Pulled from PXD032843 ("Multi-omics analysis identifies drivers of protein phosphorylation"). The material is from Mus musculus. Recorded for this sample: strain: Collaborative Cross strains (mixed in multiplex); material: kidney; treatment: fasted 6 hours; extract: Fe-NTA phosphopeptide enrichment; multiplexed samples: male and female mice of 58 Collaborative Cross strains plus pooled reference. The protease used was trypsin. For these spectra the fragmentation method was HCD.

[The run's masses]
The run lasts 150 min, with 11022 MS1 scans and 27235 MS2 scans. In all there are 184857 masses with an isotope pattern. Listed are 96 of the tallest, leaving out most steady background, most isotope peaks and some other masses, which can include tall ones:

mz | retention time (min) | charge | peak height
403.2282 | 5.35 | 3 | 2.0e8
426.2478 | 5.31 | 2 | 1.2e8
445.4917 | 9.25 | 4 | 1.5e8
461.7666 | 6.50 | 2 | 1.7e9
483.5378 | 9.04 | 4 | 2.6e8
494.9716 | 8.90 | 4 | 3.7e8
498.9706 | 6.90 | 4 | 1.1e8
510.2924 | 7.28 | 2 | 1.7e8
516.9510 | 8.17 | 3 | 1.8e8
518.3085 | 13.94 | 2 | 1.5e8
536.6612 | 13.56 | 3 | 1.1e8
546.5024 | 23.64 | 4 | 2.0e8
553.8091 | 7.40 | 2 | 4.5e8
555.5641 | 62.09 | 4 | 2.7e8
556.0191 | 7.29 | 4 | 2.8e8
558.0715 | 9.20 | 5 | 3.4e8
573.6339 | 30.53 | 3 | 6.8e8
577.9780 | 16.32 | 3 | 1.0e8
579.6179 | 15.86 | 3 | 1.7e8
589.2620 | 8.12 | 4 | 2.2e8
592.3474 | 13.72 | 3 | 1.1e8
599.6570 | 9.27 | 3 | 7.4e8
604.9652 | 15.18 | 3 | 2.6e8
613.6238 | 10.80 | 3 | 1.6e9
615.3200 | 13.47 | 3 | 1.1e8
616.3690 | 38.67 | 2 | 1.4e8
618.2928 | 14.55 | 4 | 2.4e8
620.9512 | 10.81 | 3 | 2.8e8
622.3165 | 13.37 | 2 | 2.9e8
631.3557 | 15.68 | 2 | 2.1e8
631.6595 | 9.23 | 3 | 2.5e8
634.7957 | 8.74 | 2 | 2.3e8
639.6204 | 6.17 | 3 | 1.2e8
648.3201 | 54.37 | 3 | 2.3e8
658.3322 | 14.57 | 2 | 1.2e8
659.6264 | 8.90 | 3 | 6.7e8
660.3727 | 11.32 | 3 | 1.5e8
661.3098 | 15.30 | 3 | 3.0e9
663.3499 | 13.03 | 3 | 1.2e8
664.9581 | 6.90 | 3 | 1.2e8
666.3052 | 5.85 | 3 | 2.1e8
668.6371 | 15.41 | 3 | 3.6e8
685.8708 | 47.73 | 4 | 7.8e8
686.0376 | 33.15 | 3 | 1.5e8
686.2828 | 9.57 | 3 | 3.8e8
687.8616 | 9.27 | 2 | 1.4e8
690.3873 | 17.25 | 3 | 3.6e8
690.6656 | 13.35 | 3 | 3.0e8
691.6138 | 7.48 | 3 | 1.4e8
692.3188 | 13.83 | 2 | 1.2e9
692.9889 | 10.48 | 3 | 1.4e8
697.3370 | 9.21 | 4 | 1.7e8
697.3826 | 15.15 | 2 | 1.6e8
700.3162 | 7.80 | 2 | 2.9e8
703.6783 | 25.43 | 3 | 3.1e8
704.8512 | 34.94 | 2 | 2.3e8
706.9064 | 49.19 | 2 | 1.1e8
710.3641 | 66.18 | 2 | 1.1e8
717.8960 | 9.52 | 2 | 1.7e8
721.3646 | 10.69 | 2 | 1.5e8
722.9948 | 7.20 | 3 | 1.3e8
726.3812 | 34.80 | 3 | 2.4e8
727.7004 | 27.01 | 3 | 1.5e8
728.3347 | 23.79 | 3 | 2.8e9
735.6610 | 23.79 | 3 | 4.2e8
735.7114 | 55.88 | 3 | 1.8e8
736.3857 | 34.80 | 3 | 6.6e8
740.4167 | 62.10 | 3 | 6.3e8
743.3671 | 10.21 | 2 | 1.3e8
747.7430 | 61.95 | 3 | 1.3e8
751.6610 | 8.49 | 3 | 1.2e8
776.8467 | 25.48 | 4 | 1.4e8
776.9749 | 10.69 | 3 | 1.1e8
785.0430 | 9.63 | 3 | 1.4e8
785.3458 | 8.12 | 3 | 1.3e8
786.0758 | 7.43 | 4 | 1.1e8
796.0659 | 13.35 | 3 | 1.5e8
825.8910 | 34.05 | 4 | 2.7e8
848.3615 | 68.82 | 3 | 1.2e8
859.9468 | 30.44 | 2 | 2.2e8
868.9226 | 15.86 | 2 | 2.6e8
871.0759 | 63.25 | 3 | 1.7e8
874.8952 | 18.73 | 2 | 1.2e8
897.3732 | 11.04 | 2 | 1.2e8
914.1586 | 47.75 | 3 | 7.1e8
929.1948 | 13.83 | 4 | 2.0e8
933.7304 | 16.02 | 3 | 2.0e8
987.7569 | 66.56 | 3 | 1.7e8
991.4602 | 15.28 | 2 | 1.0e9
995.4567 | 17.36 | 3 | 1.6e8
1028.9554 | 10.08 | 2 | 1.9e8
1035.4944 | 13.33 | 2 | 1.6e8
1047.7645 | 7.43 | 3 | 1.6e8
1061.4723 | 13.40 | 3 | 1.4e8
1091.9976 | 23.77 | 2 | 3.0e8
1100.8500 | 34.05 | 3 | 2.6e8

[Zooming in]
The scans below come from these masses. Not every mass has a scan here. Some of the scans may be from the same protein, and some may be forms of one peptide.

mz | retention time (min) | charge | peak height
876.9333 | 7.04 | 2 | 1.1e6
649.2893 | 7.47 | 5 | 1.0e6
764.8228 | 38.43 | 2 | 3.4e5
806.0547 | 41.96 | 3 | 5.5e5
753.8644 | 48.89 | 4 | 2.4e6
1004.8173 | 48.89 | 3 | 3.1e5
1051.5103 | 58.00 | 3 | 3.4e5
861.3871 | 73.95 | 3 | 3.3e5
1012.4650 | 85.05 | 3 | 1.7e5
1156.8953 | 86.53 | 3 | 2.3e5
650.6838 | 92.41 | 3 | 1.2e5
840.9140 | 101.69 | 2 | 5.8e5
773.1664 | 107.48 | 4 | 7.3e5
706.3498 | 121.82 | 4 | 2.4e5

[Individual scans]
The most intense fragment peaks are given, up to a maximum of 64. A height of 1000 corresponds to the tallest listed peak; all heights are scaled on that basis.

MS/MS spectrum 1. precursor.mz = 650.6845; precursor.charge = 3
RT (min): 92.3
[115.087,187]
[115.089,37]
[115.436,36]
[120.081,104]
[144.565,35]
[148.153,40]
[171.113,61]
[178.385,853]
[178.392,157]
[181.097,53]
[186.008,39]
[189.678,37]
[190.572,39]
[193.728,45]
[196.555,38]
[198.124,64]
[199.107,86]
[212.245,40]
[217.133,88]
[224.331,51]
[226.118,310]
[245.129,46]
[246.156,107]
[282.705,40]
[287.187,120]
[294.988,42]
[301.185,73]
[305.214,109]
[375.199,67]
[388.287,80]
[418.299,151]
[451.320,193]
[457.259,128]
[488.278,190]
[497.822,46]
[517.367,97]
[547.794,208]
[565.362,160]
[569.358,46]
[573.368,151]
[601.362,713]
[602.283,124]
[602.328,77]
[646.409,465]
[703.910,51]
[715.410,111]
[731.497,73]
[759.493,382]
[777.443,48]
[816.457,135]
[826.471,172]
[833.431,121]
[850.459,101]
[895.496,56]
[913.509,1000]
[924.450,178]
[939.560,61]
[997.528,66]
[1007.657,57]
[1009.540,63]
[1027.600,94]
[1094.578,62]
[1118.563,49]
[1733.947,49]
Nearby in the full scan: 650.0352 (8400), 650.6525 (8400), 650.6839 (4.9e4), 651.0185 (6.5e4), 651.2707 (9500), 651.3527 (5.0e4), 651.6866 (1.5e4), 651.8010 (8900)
Marked peaks: y_2 (246.156), intact tag (305.214), y_3 (375.199), y_8 2+ (457.259), y_4 (488.278), b_3-H3PO4 (601.362), y_5 (602.328), y_6 (715.410), y_7 (816.457), b_5-H3PO4 (826.471), y_8-H2O (895.496), y_8 (913.509), b_5 (924.450), b_6-H3PO4 (939.560)
Best hit: [TMTpro]-NS[Phospho]LPQIPTLNLEAR
Probability correct: 0.99
Source protein: Protein-tyrosine kinase 2-beta (Ptk2b, Q9QVP9)

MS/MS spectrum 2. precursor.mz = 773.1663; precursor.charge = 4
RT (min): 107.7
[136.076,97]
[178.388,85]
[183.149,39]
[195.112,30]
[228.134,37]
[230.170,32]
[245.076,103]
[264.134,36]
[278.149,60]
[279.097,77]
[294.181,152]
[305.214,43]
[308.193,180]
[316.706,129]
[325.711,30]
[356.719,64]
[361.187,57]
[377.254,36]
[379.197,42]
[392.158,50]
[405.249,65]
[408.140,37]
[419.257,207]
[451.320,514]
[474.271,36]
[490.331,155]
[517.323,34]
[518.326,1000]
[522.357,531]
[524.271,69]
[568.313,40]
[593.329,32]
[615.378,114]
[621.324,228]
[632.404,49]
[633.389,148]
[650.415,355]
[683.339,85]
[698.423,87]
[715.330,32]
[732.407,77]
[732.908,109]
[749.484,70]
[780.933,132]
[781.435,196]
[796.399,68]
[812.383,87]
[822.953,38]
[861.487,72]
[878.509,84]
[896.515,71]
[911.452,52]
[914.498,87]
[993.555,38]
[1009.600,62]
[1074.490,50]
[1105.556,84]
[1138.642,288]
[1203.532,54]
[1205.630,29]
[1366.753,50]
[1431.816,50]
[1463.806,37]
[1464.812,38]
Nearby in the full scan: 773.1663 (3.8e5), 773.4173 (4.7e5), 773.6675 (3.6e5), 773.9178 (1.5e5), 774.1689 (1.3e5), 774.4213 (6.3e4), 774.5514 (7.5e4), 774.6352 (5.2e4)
Marked peaks: imm(Y) (136.076), PP internal (195.112), VQ internal (228.134), DE internal (245.076), YD internal (279.097), VPP internal (294.181), intact tag (305.214), PPL internal (308.193), y_3 2+ (325.711), PPPS internal (379.197), PLT[Phospho] internal (392.158), PPPL internal (405.249), YDE internal (408.140), b_1 (419.257), y_1 (451.320), a_2 (490.331), b_2 (518.326), y_2 (522.357), PPSIE internal (524.271), PPPLY internal (568.313), b_3 (615.378), PPPSIE internal (621.324), y_3-H2O (632.404), y_3-NH3 (633.389), y_3 (650.415), PPPLYD internal (683.339), PPLYDE internal (715.330), y_10 2+ (732.407), y_10 2+ 13C (732.908), y_4 (749.484), y_11 2+ (780.933), y_11 2+ 13C (781.435), b_6 (896.515), y_6 (993.555), b_7 (1009.600), b_8 (1138.642), y_9 (1366.753), b_11-H3PO4 (1431.816), y_10 (1463.806), y_10 13C (1464.812)
Best hit: [TMTpro]-NVPPPSIEPLT[Phospho]PPPLYDEVQAK[TMTpro]
Probability correct: 0.99
Source protein: Transmembrane protein 51 (Tmem51, Q99LG1)

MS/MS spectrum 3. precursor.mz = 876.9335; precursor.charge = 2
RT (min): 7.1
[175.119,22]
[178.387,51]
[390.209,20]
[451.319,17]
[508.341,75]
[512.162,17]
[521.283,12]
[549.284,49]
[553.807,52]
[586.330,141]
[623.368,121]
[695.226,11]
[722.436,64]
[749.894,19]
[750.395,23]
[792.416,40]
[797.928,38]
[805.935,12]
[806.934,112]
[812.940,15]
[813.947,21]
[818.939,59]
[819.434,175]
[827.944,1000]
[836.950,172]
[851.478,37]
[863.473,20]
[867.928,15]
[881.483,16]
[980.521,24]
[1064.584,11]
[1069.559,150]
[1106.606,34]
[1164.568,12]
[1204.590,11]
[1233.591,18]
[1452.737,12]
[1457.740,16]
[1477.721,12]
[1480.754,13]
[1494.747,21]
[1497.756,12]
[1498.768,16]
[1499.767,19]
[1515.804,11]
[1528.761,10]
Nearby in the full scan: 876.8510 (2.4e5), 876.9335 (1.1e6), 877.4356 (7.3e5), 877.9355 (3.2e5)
Marked peaks: y_1 (175.119), y_3 (390.209), b_2 (549.284), y_10-H3PO4 2+ (553.807), y_5 (586.330), b_4 (792.416), p-H3PO4 2+ (827.944), y_8-H3PO4 (863.473), p-H2O 2+ (867.928), b_7-H3PO4 (1069.559), y_10-H3PO4 (1106.606), y_10 (1204.590)
Best hit: [TMTpro]-EDSRPPT[Phospho]PVSQR
Probability correct: 0.80
Competing matches: [TMTpro]-EDS[Phospho]RPPTPVSQR [0.10]
Source protein: Zinc finger protein ubi-d4 (Dpf2, Q61103)

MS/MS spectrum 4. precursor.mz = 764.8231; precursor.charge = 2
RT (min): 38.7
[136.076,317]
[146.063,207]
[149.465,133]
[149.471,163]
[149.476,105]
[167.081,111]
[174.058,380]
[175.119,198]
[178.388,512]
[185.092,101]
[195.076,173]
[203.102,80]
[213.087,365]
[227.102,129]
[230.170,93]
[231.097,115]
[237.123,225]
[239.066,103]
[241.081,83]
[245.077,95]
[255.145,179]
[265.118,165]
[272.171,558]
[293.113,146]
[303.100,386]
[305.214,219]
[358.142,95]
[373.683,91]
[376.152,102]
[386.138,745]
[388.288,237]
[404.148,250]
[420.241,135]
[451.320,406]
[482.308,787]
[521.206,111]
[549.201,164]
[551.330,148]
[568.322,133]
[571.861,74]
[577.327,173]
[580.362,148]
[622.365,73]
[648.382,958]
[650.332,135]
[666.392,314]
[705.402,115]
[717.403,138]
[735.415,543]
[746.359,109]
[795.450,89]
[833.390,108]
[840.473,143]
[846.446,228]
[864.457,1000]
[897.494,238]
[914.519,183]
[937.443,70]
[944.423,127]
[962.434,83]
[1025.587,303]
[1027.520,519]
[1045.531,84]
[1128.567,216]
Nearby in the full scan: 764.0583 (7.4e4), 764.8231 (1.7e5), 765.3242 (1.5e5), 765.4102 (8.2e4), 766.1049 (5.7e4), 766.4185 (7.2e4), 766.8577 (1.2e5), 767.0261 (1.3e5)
Marked peaks: imm(Y) (136.076), a_1 (146.063), SP-H2O internal (167.081), b_1 (174.058), y_1 (175.119), SP internal (185.092), ET-CO internal (203.102), ET-H2O internal (213.087), ET internal (231.097), TY-CO internal (237.123), y_2-NH3 (255.145), TY internal (265.118), y_2 (272.171), YE internal (293.113), b_2 (303.100), y_6 2+ (373.683), a_3 (376.152), b_3-H2O (386.138), b_3 (404.148), y_4 (482.308), b_4-H2O (549.201), y_5-H3PO4 (551.330), y_6-H3PO4 (648.382), y_7-H3PO4 (735.415), y_6 (746.359), y_7 (833.390), y_8-H3PO4 (864.457), y_8-H2O (944.423), y_8 (962.434), y_9-H3PO4 (1027.520), y_10-H3PO4 (1128.567)
Best hit: [Acetyl]-METYESPS[Phospho]PLPR
Probability correct: 0.99
Source protein: Microprocessor complex subunit DGCR8 (Dgcr8, Q9EQM6)

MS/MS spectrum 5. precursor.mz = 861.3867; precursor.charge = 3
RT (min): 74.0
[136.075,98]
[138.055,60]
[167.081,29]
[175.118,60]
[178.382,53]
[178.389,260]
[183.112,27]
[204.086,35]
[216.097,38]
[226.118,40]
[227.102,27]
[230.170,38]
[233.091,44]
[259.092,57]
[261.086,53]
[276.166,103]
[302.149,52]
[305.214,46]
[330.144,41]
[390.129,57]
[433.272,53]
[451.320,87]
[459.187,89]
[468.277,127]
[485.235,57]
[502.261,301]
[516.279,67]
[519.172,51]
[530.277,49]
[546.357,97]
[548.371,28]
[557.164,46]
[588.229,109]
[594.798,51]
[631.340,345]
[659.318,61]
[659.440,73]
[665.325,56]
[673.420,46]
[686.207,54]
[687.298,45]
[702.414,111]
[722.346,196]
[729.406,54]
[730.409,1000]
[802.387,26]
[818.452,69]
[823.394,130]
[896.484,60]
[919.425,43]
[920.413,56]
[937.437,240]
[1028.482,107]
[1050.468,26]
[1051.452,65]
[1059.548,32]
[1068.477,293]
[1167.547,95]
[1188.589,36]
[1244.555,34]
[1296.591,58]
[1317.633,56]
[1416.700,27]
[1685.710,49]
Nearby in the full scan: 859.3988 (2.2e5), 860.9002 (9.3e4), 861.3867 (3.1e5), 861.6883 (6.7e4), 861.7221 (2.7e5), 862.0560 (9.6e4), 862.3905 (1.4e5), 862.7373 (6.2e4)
Marked peaks: imm(Y) (136.075), y_1 (175.118), NT internal (216.097), PE internal (227.102), EE internal (259.092), y_2 (276.166), intact tag (305.214), b_1 (468.277), y_4-NH3 (485.235), y_4 (502.261), PS[Phospho]YE internal (557.164), b_2 (631.340), y_5 (665.325), PS[Phospho]YEE internal (686.207), a_3 (702.414), y_6 (722.346), b_3 (730.409), y_7 (823.394), b_5-H3PO4 (896.484), y_8-H2O (919.425), y_8-NH3 (920.413), y_8 (937.437), y_9-H2O (1050.468), y_9-NH3 (1051.452), b_6-H3PO4 (1059.548), y_9 (1068.477), y_10 (1167.547), b_7-H3PO4 (1188.589), y_11 (1296.591), b_8-H3PO4 (1317.633), b_9-H3PO4 (1416.700)
Best hit: [TMTpro]-YYVPS[Phospho]YEEVMNTGYPETR
Probability correct: 0.99
Source protein: Transmembrane protein 51 (Tmem51, Q99LG1)

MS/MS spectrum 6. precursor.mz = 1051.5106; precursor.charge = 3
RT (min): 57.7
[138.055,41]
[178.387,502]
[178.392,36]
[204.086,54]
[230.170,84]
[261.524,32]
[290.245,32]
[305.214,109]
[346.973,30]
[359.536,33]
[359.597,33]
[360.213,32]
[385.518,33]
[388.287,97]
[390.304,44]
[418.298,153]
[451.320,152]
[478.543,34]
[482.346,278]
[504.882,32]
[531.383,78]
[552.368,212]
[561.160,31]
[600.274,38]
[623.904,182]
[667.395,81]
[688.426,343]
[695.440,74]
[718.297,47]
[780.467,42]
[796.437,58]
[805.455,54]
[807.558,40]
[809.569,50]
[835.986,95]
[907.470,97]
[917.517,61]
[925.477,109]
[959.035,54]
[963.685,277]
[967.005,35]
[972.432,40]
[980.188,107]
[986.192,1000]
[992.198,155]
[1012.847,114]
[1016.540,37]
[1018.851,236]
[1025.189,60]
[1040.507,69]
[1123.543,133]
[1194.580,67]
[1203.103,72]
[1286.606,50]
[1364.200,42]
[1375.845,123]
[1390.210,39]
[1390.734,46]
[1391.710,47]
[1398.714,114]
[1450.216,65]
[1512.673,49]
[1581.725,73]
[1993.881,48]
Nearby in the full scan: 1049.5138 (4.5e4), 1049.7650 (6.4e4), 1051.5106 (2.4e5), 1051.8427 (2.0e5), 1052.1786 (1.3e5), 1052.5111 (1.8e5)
Marked peaks: intact tag (305.214), a_1 (390.304), b_1 (418.298), y_1 (451.320), b_3 2+ (482.346), b_2 (531.383), y_2 (552.368), b_6 2+ (623.904), y_3 (667.395), b_7 2+ (688.426), y_4 (796.437), b_10-H3PO4 2+ (835.986), y_5-H2O (907.470), b_11-H3PO4 2+ (917.517), y_5 (925.477), b_3 (963.685), p-H3PO4 3+ (1018.851), y_6 (1040.507), y_7-H3PO4 (1123.543), b_15-H3PO4 2+ (1194.580), y_8-H3PO4 (1286.606), b_7 (1375.845)
Best hit: [TMTpro]-LLK[TMTpro]PGEEPS[Phospho]EYT[Phospho]DEEDTK[TMTpro]
Probability correct: 0.98
Source protein: Membrane-associated progesterone receptor component 2 (Pgrmc2, Q80UU9)

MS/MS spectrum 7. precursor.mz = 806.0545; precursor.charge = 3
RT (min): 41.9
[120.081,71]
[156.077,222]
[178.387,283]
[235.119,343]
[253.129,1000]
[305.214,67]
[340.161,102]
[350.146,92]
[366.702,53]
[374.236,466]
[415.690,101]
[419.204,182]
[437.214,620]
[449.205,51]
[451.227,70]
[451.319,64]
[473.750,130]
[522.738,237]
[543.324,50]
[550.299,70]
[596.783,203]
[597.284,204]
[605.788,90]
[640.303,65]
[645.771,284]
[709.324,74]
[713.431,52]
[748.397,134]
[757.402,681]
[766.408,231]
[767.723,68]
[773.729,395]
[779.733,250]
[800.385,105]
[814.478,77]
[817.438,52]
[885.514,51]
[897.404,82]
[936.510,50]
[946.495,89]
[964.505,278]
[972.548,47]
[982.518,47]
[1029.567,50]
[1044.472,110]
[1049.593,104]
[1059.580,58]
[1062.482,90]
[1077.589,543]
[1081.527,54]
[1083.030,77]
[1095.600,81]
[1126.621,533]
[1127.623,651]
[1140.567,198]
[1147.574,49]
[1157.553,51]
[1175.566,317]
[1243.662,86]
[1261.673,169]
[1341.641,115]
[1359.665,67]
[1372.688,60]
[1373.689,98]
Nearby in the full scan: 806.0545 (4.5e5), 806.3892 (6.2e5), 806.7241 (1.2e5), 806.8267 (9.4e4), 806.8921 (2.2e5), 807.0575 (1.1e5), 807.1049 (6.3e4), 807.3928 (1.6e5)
Marked peaks: intact tag (305.214), b_4-H3PO4 2+ (366.702), b_4 2+ (415.690), b_6-H3PO4 2+ (473.750), b_6 2+ (522.738), y_5 (543.324), b_8-H3PO4 2+ (596.783), b_8-H3PO4 2+ 13C (597.284), b_8 2+ (645.771), y_7 (713.431), p-NH3 3+ (800.385), y_8 (814.478), y_9 (885.514), b_6-H3PO4 (946.495), y_10 (972.548), y_11 (1029.567), b_6 (1044.472), b_18-NH3 2+ (1062.482), y_12 (1126.621), y_12 13C (1127.623), y_14 (1372.688), y_14 13C (1373.689)
Best hit: [TMTpro]-S[Phospho]RSDVDMDPGSATAVLGPTR
Probability correct: 0.65
Competing matches: [TMTpro]-SRS[Phospho]DVDMDPGSATAVLGPTR [0.20]
Source protein: Isoform 5 of Rho guanine nucleotide exchange factor 1 (Arhgef1, Q61210-5) (or a close relative)

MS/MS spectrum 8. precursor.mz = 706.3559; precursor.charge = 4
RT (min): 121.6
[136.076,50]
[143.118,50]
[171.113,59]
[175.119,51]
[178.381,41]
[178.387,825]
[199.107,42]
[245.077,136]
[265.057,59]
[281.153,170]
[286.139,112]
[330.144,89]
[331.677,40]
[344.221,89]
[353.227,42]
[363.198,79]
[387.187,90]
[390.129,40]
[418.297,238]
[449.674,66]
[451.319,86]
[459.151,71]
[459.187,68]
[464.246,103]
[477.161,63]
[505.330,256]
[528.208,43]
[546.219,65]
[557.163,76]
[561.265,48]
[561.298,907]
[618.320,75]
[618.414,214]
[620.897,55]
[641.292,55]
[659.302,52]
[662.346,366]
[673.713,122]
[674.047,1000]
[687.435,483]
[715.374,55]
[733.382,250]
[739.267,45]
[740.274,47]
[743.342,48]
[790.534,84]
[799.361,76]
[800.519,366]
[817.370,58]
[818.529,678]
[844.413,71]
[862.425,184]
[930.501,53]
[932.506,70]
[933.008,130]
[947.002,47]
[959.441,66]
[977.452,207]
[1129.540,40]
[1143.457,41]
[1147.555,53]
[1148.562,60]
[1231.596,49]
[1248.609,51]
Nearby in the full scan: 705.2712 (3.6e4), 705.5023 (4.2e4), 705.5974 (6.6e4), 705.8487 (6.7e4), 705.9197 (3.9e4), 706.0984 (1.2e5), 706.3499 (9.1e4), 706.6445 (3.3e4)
Marked peaks: imm(Y) (136.076), GL-CO internal (143.118), GL internal (171.113), y_1 (175.119), TP internal (199.107), DE internal (245.077), PS[Phospho] internal (265.057), y_5 2+ (281.153), GLD internal (286.139), y_6 2+ (331.677), y_3 (363.198), TGLD internal (387.187), b_1 (418.297), y_4 (464.246), b_2 (505.330), PS[Phospho]YE internal (557.163), y_5 (561.298), b_3 (618.414), y_6 (662.346), b_4-H2O (687.435), y_7-H2O (715.374), y_7 (733.382), a_5 (790.534), b_5-H2O (800.519), b_5 (818.529), y_8-H2O (844.413), y_8 (862.425), y_9-H2O (959.441), y_9 (977.452), y_11-H2O (1129.540), y_11 (1147.555), y_11 13C (1148.562), y_12 (1248.609)
Best hit: [TMTpro]-LSISLPS[Phospho]YESLTGLDEATPTSTR
Probability correct: 0.50
Competing matches: [TMTpro]-LSISLPSYES[Phospho]LTGLDEATPTSTR [0.30]; [TMTpro]-LSISLPSY[Phospho]ESLTGLDEATPTSTR [0.10]; [TMTpro]-LSIS[Phospho]LPSYESLTGLDEATPTSTR [0.05]
Source protein: Transmembrane protein 51 (Tmem51, Q99LG1)

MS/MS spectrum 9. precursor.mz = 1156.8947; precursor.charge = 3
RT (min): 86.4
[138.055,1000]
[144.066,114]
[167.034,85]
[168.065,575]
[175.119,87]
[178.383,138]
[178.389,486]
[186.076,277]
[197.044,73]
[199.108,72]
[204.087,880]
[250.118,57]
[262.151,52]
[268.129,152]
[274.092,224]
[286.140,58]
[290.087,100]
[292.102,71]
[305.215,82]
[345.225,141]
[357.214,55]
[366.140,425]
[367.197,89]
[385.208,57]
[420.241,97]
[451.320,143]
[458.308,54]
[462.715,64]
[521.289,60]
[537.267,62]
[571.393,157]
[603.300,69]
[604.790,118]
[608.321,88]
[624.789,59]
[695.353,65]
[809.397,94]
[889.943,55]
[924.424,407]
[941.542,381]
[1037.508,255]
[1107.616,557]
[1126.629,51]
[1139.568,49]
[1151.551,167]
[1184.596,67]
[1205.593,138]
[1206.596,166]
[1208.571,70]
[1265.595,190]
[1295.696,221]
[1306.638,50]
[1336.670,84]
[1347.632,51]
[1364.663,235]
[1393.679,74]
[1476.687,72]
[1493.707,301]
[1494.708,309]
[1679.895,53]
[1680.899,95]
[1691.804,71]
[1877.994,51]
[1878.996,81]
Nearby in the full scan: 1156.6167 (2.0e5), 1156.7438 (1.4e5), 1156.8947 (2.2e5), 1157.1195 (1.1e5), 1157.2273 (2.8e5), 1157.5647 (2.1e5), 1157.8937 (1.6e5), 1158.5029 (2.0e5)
Marked peaks: y_1 (175.119), GVE-H2O internal (268.129), GVE internal (286.140), intact tag (305.215), y_3 (345.225), PSTV internal (385.208), b_1 (420.241), y_4 (458.308), b_2 (521.289), y_5 (571.393), y_11 2+ (603.300), b_3 (608.321), b_4 (695.353), b_5 (809.397), b_6 (924.424), y_9 (941.542), b_7 (1037.508), y_11-H3PO4 (1107.616), b_8 (1151.551), y_11 (1205.593), y_11 13C (1206.596), b_9 (1208.571), b_10 (1265.595), y_13-H3PO4 (1295.696), y_12 (1306.638), a_11 (1336.670), b_11-NH3 (1347.632), b_11 (1364.663), y_13 (1393.679), b_12-NH3 (1476.687), b_12 (1493.707), b_12 13C (1494.708), y_17-H3PO4 (1679.895), y_17-H3PO4 13C (1680.899), b_14 (1691.804), y_19-H3PO4 (1877.994), y_19-H3PO4 13C (1878.996)
Best hit: [TMTpro]-DTSSNDINGGVEPTPSTVSTPS[Phospho]PSADLLGLR
Probability correct: 0.99
Source protein: AP-2 complex subunit alpha-1 (Ap2a1, P17426)

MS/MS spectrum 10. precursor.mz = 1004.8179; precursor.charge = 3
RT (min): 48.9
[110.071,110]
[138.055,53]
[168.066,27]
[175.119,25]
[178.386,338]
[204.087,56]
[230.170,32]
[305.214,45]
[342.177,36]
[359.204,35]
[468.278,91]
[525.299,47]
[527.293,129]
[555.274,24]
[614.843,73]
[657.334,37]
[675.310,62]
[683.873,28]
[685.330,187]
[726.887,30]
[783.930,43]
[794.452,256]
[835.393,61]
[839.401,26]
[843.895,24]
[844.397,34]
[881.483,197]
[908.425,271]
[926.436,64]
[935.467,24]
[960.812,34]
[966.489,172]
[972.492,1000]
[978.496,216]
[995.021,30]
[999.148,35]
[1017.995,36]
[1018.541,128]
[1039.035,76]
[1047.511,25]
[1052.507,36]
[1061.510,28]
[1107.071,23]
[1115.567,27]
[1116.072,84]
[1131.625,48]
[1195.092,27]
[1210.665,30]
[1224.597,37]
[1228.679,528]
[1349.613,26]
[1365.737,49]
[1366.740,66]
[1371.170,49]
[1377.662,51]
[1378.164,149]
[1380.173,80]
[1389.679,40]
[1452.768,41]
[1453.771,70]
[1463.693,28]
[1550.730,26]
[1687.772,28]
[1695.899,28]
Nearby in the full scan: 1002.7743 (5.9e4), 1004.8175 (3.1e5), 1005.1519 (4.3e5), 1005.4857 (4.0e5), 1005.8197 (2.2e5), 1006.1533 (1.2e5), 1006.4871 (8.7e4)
Marked peaks: imm(H) (110.071), y_1 (175.119), intact tag (305.214), y_3-NH3 (342.177), y_3 (359.204), b_1 (468.278), b_2 (525.299), y_5 (527.293), y_12 2+ (614.843), a_3 (657.334), b_3 (685.330), y_14 2+ (726.887), y_8 (794.452), b_5 (839.401), b_13-H3PO4 2+ (843.895), b_13-H3PO4 2+ 13C (844.397), y_9 (881.483), b_6-H2O (908.425), b_6 (926.436), y_19-H3PO4 2+ (995.021), p-NH3 3+ (999.148), y_10 (1018.541), y_22-H3PO4 2+ (1115.567), y_11 (1131.625), y_12-H2O (1210.665), y_12 (1228.679), b_10-H3PO4 (1349.613), y_13 (1365.737), y_13 13C (1366.740), y_14 (1452.768), y_14 13C (1453.771)
Best hit: [TMTpro]-YGC[Carbamidomethyl]PGSPS[Phospho]QELSHPLHSPGLPAPSR
Probability correct: 0.90
Competing matches: [TMTpro]-YGC[Carbamidomethyl]PGS[Phospho]PSQELSHPLHSPGLPAPSR [0.05]
Source protein: Myosin phosphatase Rho interacting protein (Mprip, F6RND9)

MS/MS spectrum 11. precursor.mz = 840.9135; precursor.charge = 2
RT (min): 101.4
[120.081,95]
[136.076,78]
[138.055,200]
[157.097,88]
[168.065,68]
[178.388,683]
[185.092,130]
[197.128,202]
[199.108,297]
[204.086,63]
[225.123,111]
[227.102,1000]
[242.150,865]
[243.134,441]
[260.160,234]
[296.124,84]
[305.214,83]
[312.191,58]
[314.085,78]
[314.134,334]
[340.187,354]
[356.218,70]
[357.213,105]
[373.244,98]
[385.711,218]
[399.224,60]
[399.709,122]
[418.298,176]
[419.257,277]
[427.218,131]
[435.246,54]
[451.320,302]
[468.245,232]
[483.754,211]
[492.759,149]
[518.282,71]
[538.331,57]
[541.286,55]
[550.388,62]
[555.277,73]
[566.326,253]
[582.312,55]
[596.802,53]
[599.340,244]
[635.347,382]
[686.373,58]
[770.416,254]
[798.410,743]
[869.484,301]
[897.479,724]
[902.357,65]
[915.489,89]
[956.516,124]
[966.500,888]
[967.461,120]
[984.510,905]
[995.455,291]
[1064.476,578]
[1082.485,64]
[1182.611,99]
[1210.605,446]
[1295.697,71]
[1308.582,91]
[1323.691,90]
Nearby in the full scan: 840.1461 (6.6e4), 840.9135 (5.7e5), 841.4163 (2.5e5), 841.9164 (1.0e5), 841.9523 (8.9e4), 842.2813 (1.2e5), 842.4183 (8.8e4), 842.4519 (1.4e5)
Marked peaks: imm(F) (120.081), imm(Y) (136.076), SP-CO internal (157.097), SP internal (185.092), PE-CO internal (199.108), PE internal (227.102), y_2-H2O (242.150), y_2-NH3 (243.134), y_2 (260.160), SPE-H2O internal (296.124), intact tag (305.214), SPE internal (314.134), PEL internal (340.187), y_3-NH3 (356.218), y_3 (373.244), b_1 (419.257), SPEL internal (427.218), PELQ internal (468.245), a_2 (538.331), b_2 (566.326), y_5-NH3 (582.312), y_5 (599.340), b_3-H3PO4 (635.347), y_6 (686.373), b_4-H3PO4 (798.410), b_5-H3PO4 (897.479), a_5 (967.461), b_6-H3PO4 (984.510), b_5 (995.455), b_6-H2O (1064.476), b_6 (1082.485), b_8-H3PO4 (1210.605), b_8 (1308.582), b_9-H3PO4 (1323.691)
Best hit: [TMTpro]-NFS[Phospho]YVSPELQL
Probability correct: 0.99
Source protein: Protein kinase C eta type (Prkch, P23298)

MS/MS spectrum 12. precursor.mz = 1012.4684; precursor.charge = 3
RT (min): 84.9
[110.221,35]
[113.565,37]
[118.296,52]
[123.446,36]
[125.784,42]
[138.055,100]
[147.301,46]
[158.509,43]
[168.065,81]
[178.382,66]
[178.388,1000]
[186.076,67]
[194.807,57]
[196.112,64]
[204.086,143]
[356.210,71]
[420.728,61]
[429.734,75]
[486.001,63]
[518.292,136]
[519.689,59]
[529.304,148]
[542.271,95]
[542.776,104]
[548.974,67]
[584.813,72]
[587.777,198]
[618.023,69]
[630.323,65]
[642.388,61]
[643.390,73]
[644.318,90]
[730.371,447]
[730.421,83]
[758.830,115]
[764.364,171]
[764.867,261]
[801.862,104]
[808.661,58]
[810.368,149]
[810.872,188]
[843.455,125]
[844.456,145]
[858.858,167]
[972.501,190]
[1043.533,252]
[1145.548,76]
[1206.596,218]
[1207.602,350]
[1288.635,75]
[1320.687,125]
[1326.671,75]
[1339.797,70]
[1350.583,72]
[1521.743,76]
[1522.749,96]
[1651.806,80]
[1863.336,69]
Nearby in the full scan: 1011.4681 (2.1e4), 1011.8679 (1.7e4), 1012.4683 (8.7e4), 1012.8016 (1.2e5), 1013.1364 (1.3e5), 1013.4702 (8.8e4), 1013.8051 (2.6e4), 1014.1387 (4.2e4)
Marked peaks: b_4-H3PO4 2+ (356.210), b_5-H3PO4 2+ (420.728), y_4 (518.292), b_2 (529.304), b_8-H3PO4 2+ (587.777), b_3 (642.388), b_9-H3PO4 2+ (644.318), y_6 (730.371), y_7 (843.455), b_12 2+ (858.858), y_8 (972.501), y_9 (1043.533), y_10 (1206.596), y_13 (1521.743), y_13 13C (1522.749)
Best hit: [TMTpro]-SHLS[Phospho]ESC[Carbamidomethyl]SIESDIYAEIPDETLR
Probability correct: 0.85
Competing matches: [TMTpro]-SHLSESC[Carbamidomethyl]S[Phospho]IESDIYAEIPDETLR [0.10]; [TMTpro]-SHLSES[Phospho]C[Carbamidomethyl]SIESDIYAEIPDETLR [0.05]
Source protein: Protein-tyrosine kinase 2-beta (Ptk2b, Q9QVP9)

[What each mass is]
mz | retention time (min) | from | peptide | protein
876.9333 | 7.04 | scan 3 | [TMTpro]-EDSRPPT[Phospho]PVSQR (site uncertain) | Dpf2
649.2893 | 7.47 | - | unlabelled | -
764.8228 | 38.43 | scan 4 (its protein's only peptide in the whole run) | [Acetyl]-METYESPS[Phospho]PLPR | Dgcr8 (rests on one peptide)
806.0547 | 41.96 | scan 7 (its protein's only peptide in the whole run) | [TMTpro]-S[Phospho]RSDVDMDPGSATAVLGPTR (site uncertain) | Arhgef1 (or a close relative) (rests on one peptide)
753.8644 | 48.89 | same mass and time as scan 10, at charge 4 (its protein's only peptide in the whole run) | [TMTpro]-YGC[Carbamidomethyl]PGSPS[Phospho]QELSHPLHSPGLPAPSR (site uncertain) | Mprip (rests on one peptide)
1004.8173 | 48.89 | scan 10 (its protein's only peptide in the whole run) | [TMTpro]-YGC[Carbamidomethyl]PGSPS[Phospho]QELSHPLHSPGLPAPSR (site uncertain) | Mprip (rests on one peptide)
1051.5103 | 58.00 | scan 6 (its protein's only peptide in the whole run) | [TMTpro]-LLK[TMTpro]PGEEPS[Phospho]EYT[Phospho]DEEDTK[TMTpro] | Pgrmc2 (rests on one peptide)
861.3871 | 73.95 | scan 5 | [TMTpro]-YYVPS[Phospho]YEEVMNTGYPETR | Tmem51
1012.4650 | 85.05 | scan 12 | [TMTpro]-SHLS[Phospho]ESC[Carbamidomethyl]SIESDIYAEIPDETLR (site uncertain) | Ptk2b
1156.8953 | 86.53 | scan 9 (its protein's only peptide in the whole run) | [TMTpro]-DTSSNDINGGVEPTPSTVSTPS[Phospho]PSADLLGLR | Ap2a1 (rests on one peptide)
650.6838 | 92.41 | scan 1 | [TMTpro]-NS[Phospho]LPQIPTLNLEAR | Ptk2b
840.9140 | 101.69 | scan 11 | [TMTpro]-NFS[Phospho]YVSPELQL | Prkch
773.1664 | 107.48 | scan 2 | [TMTpro]-NVPPPSIEPLT[Phospho]PPPLYDEVQAK[TMTpro] | Tmem51
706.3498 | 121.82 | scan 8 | [TMTpro]-LSISLPS[Phospho]YESLTGLDEATPTSTR (site uncertain) | Tmem51

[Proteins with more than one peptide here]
- Scans 1 and 12: 2 peptides of Protein-tyrosine kinase 2-beta (Ptk2b, Q9QVP9). These scans cover residues 374-387 and 389-411 of its 1009 residues.
- Scans 2, 5 and 8: 3 peptides of Transmembrane protein 51 (Tmem51, Q99LG1). These scans cover residues 125-142, 150-172 and 220-241 of its 249 residues.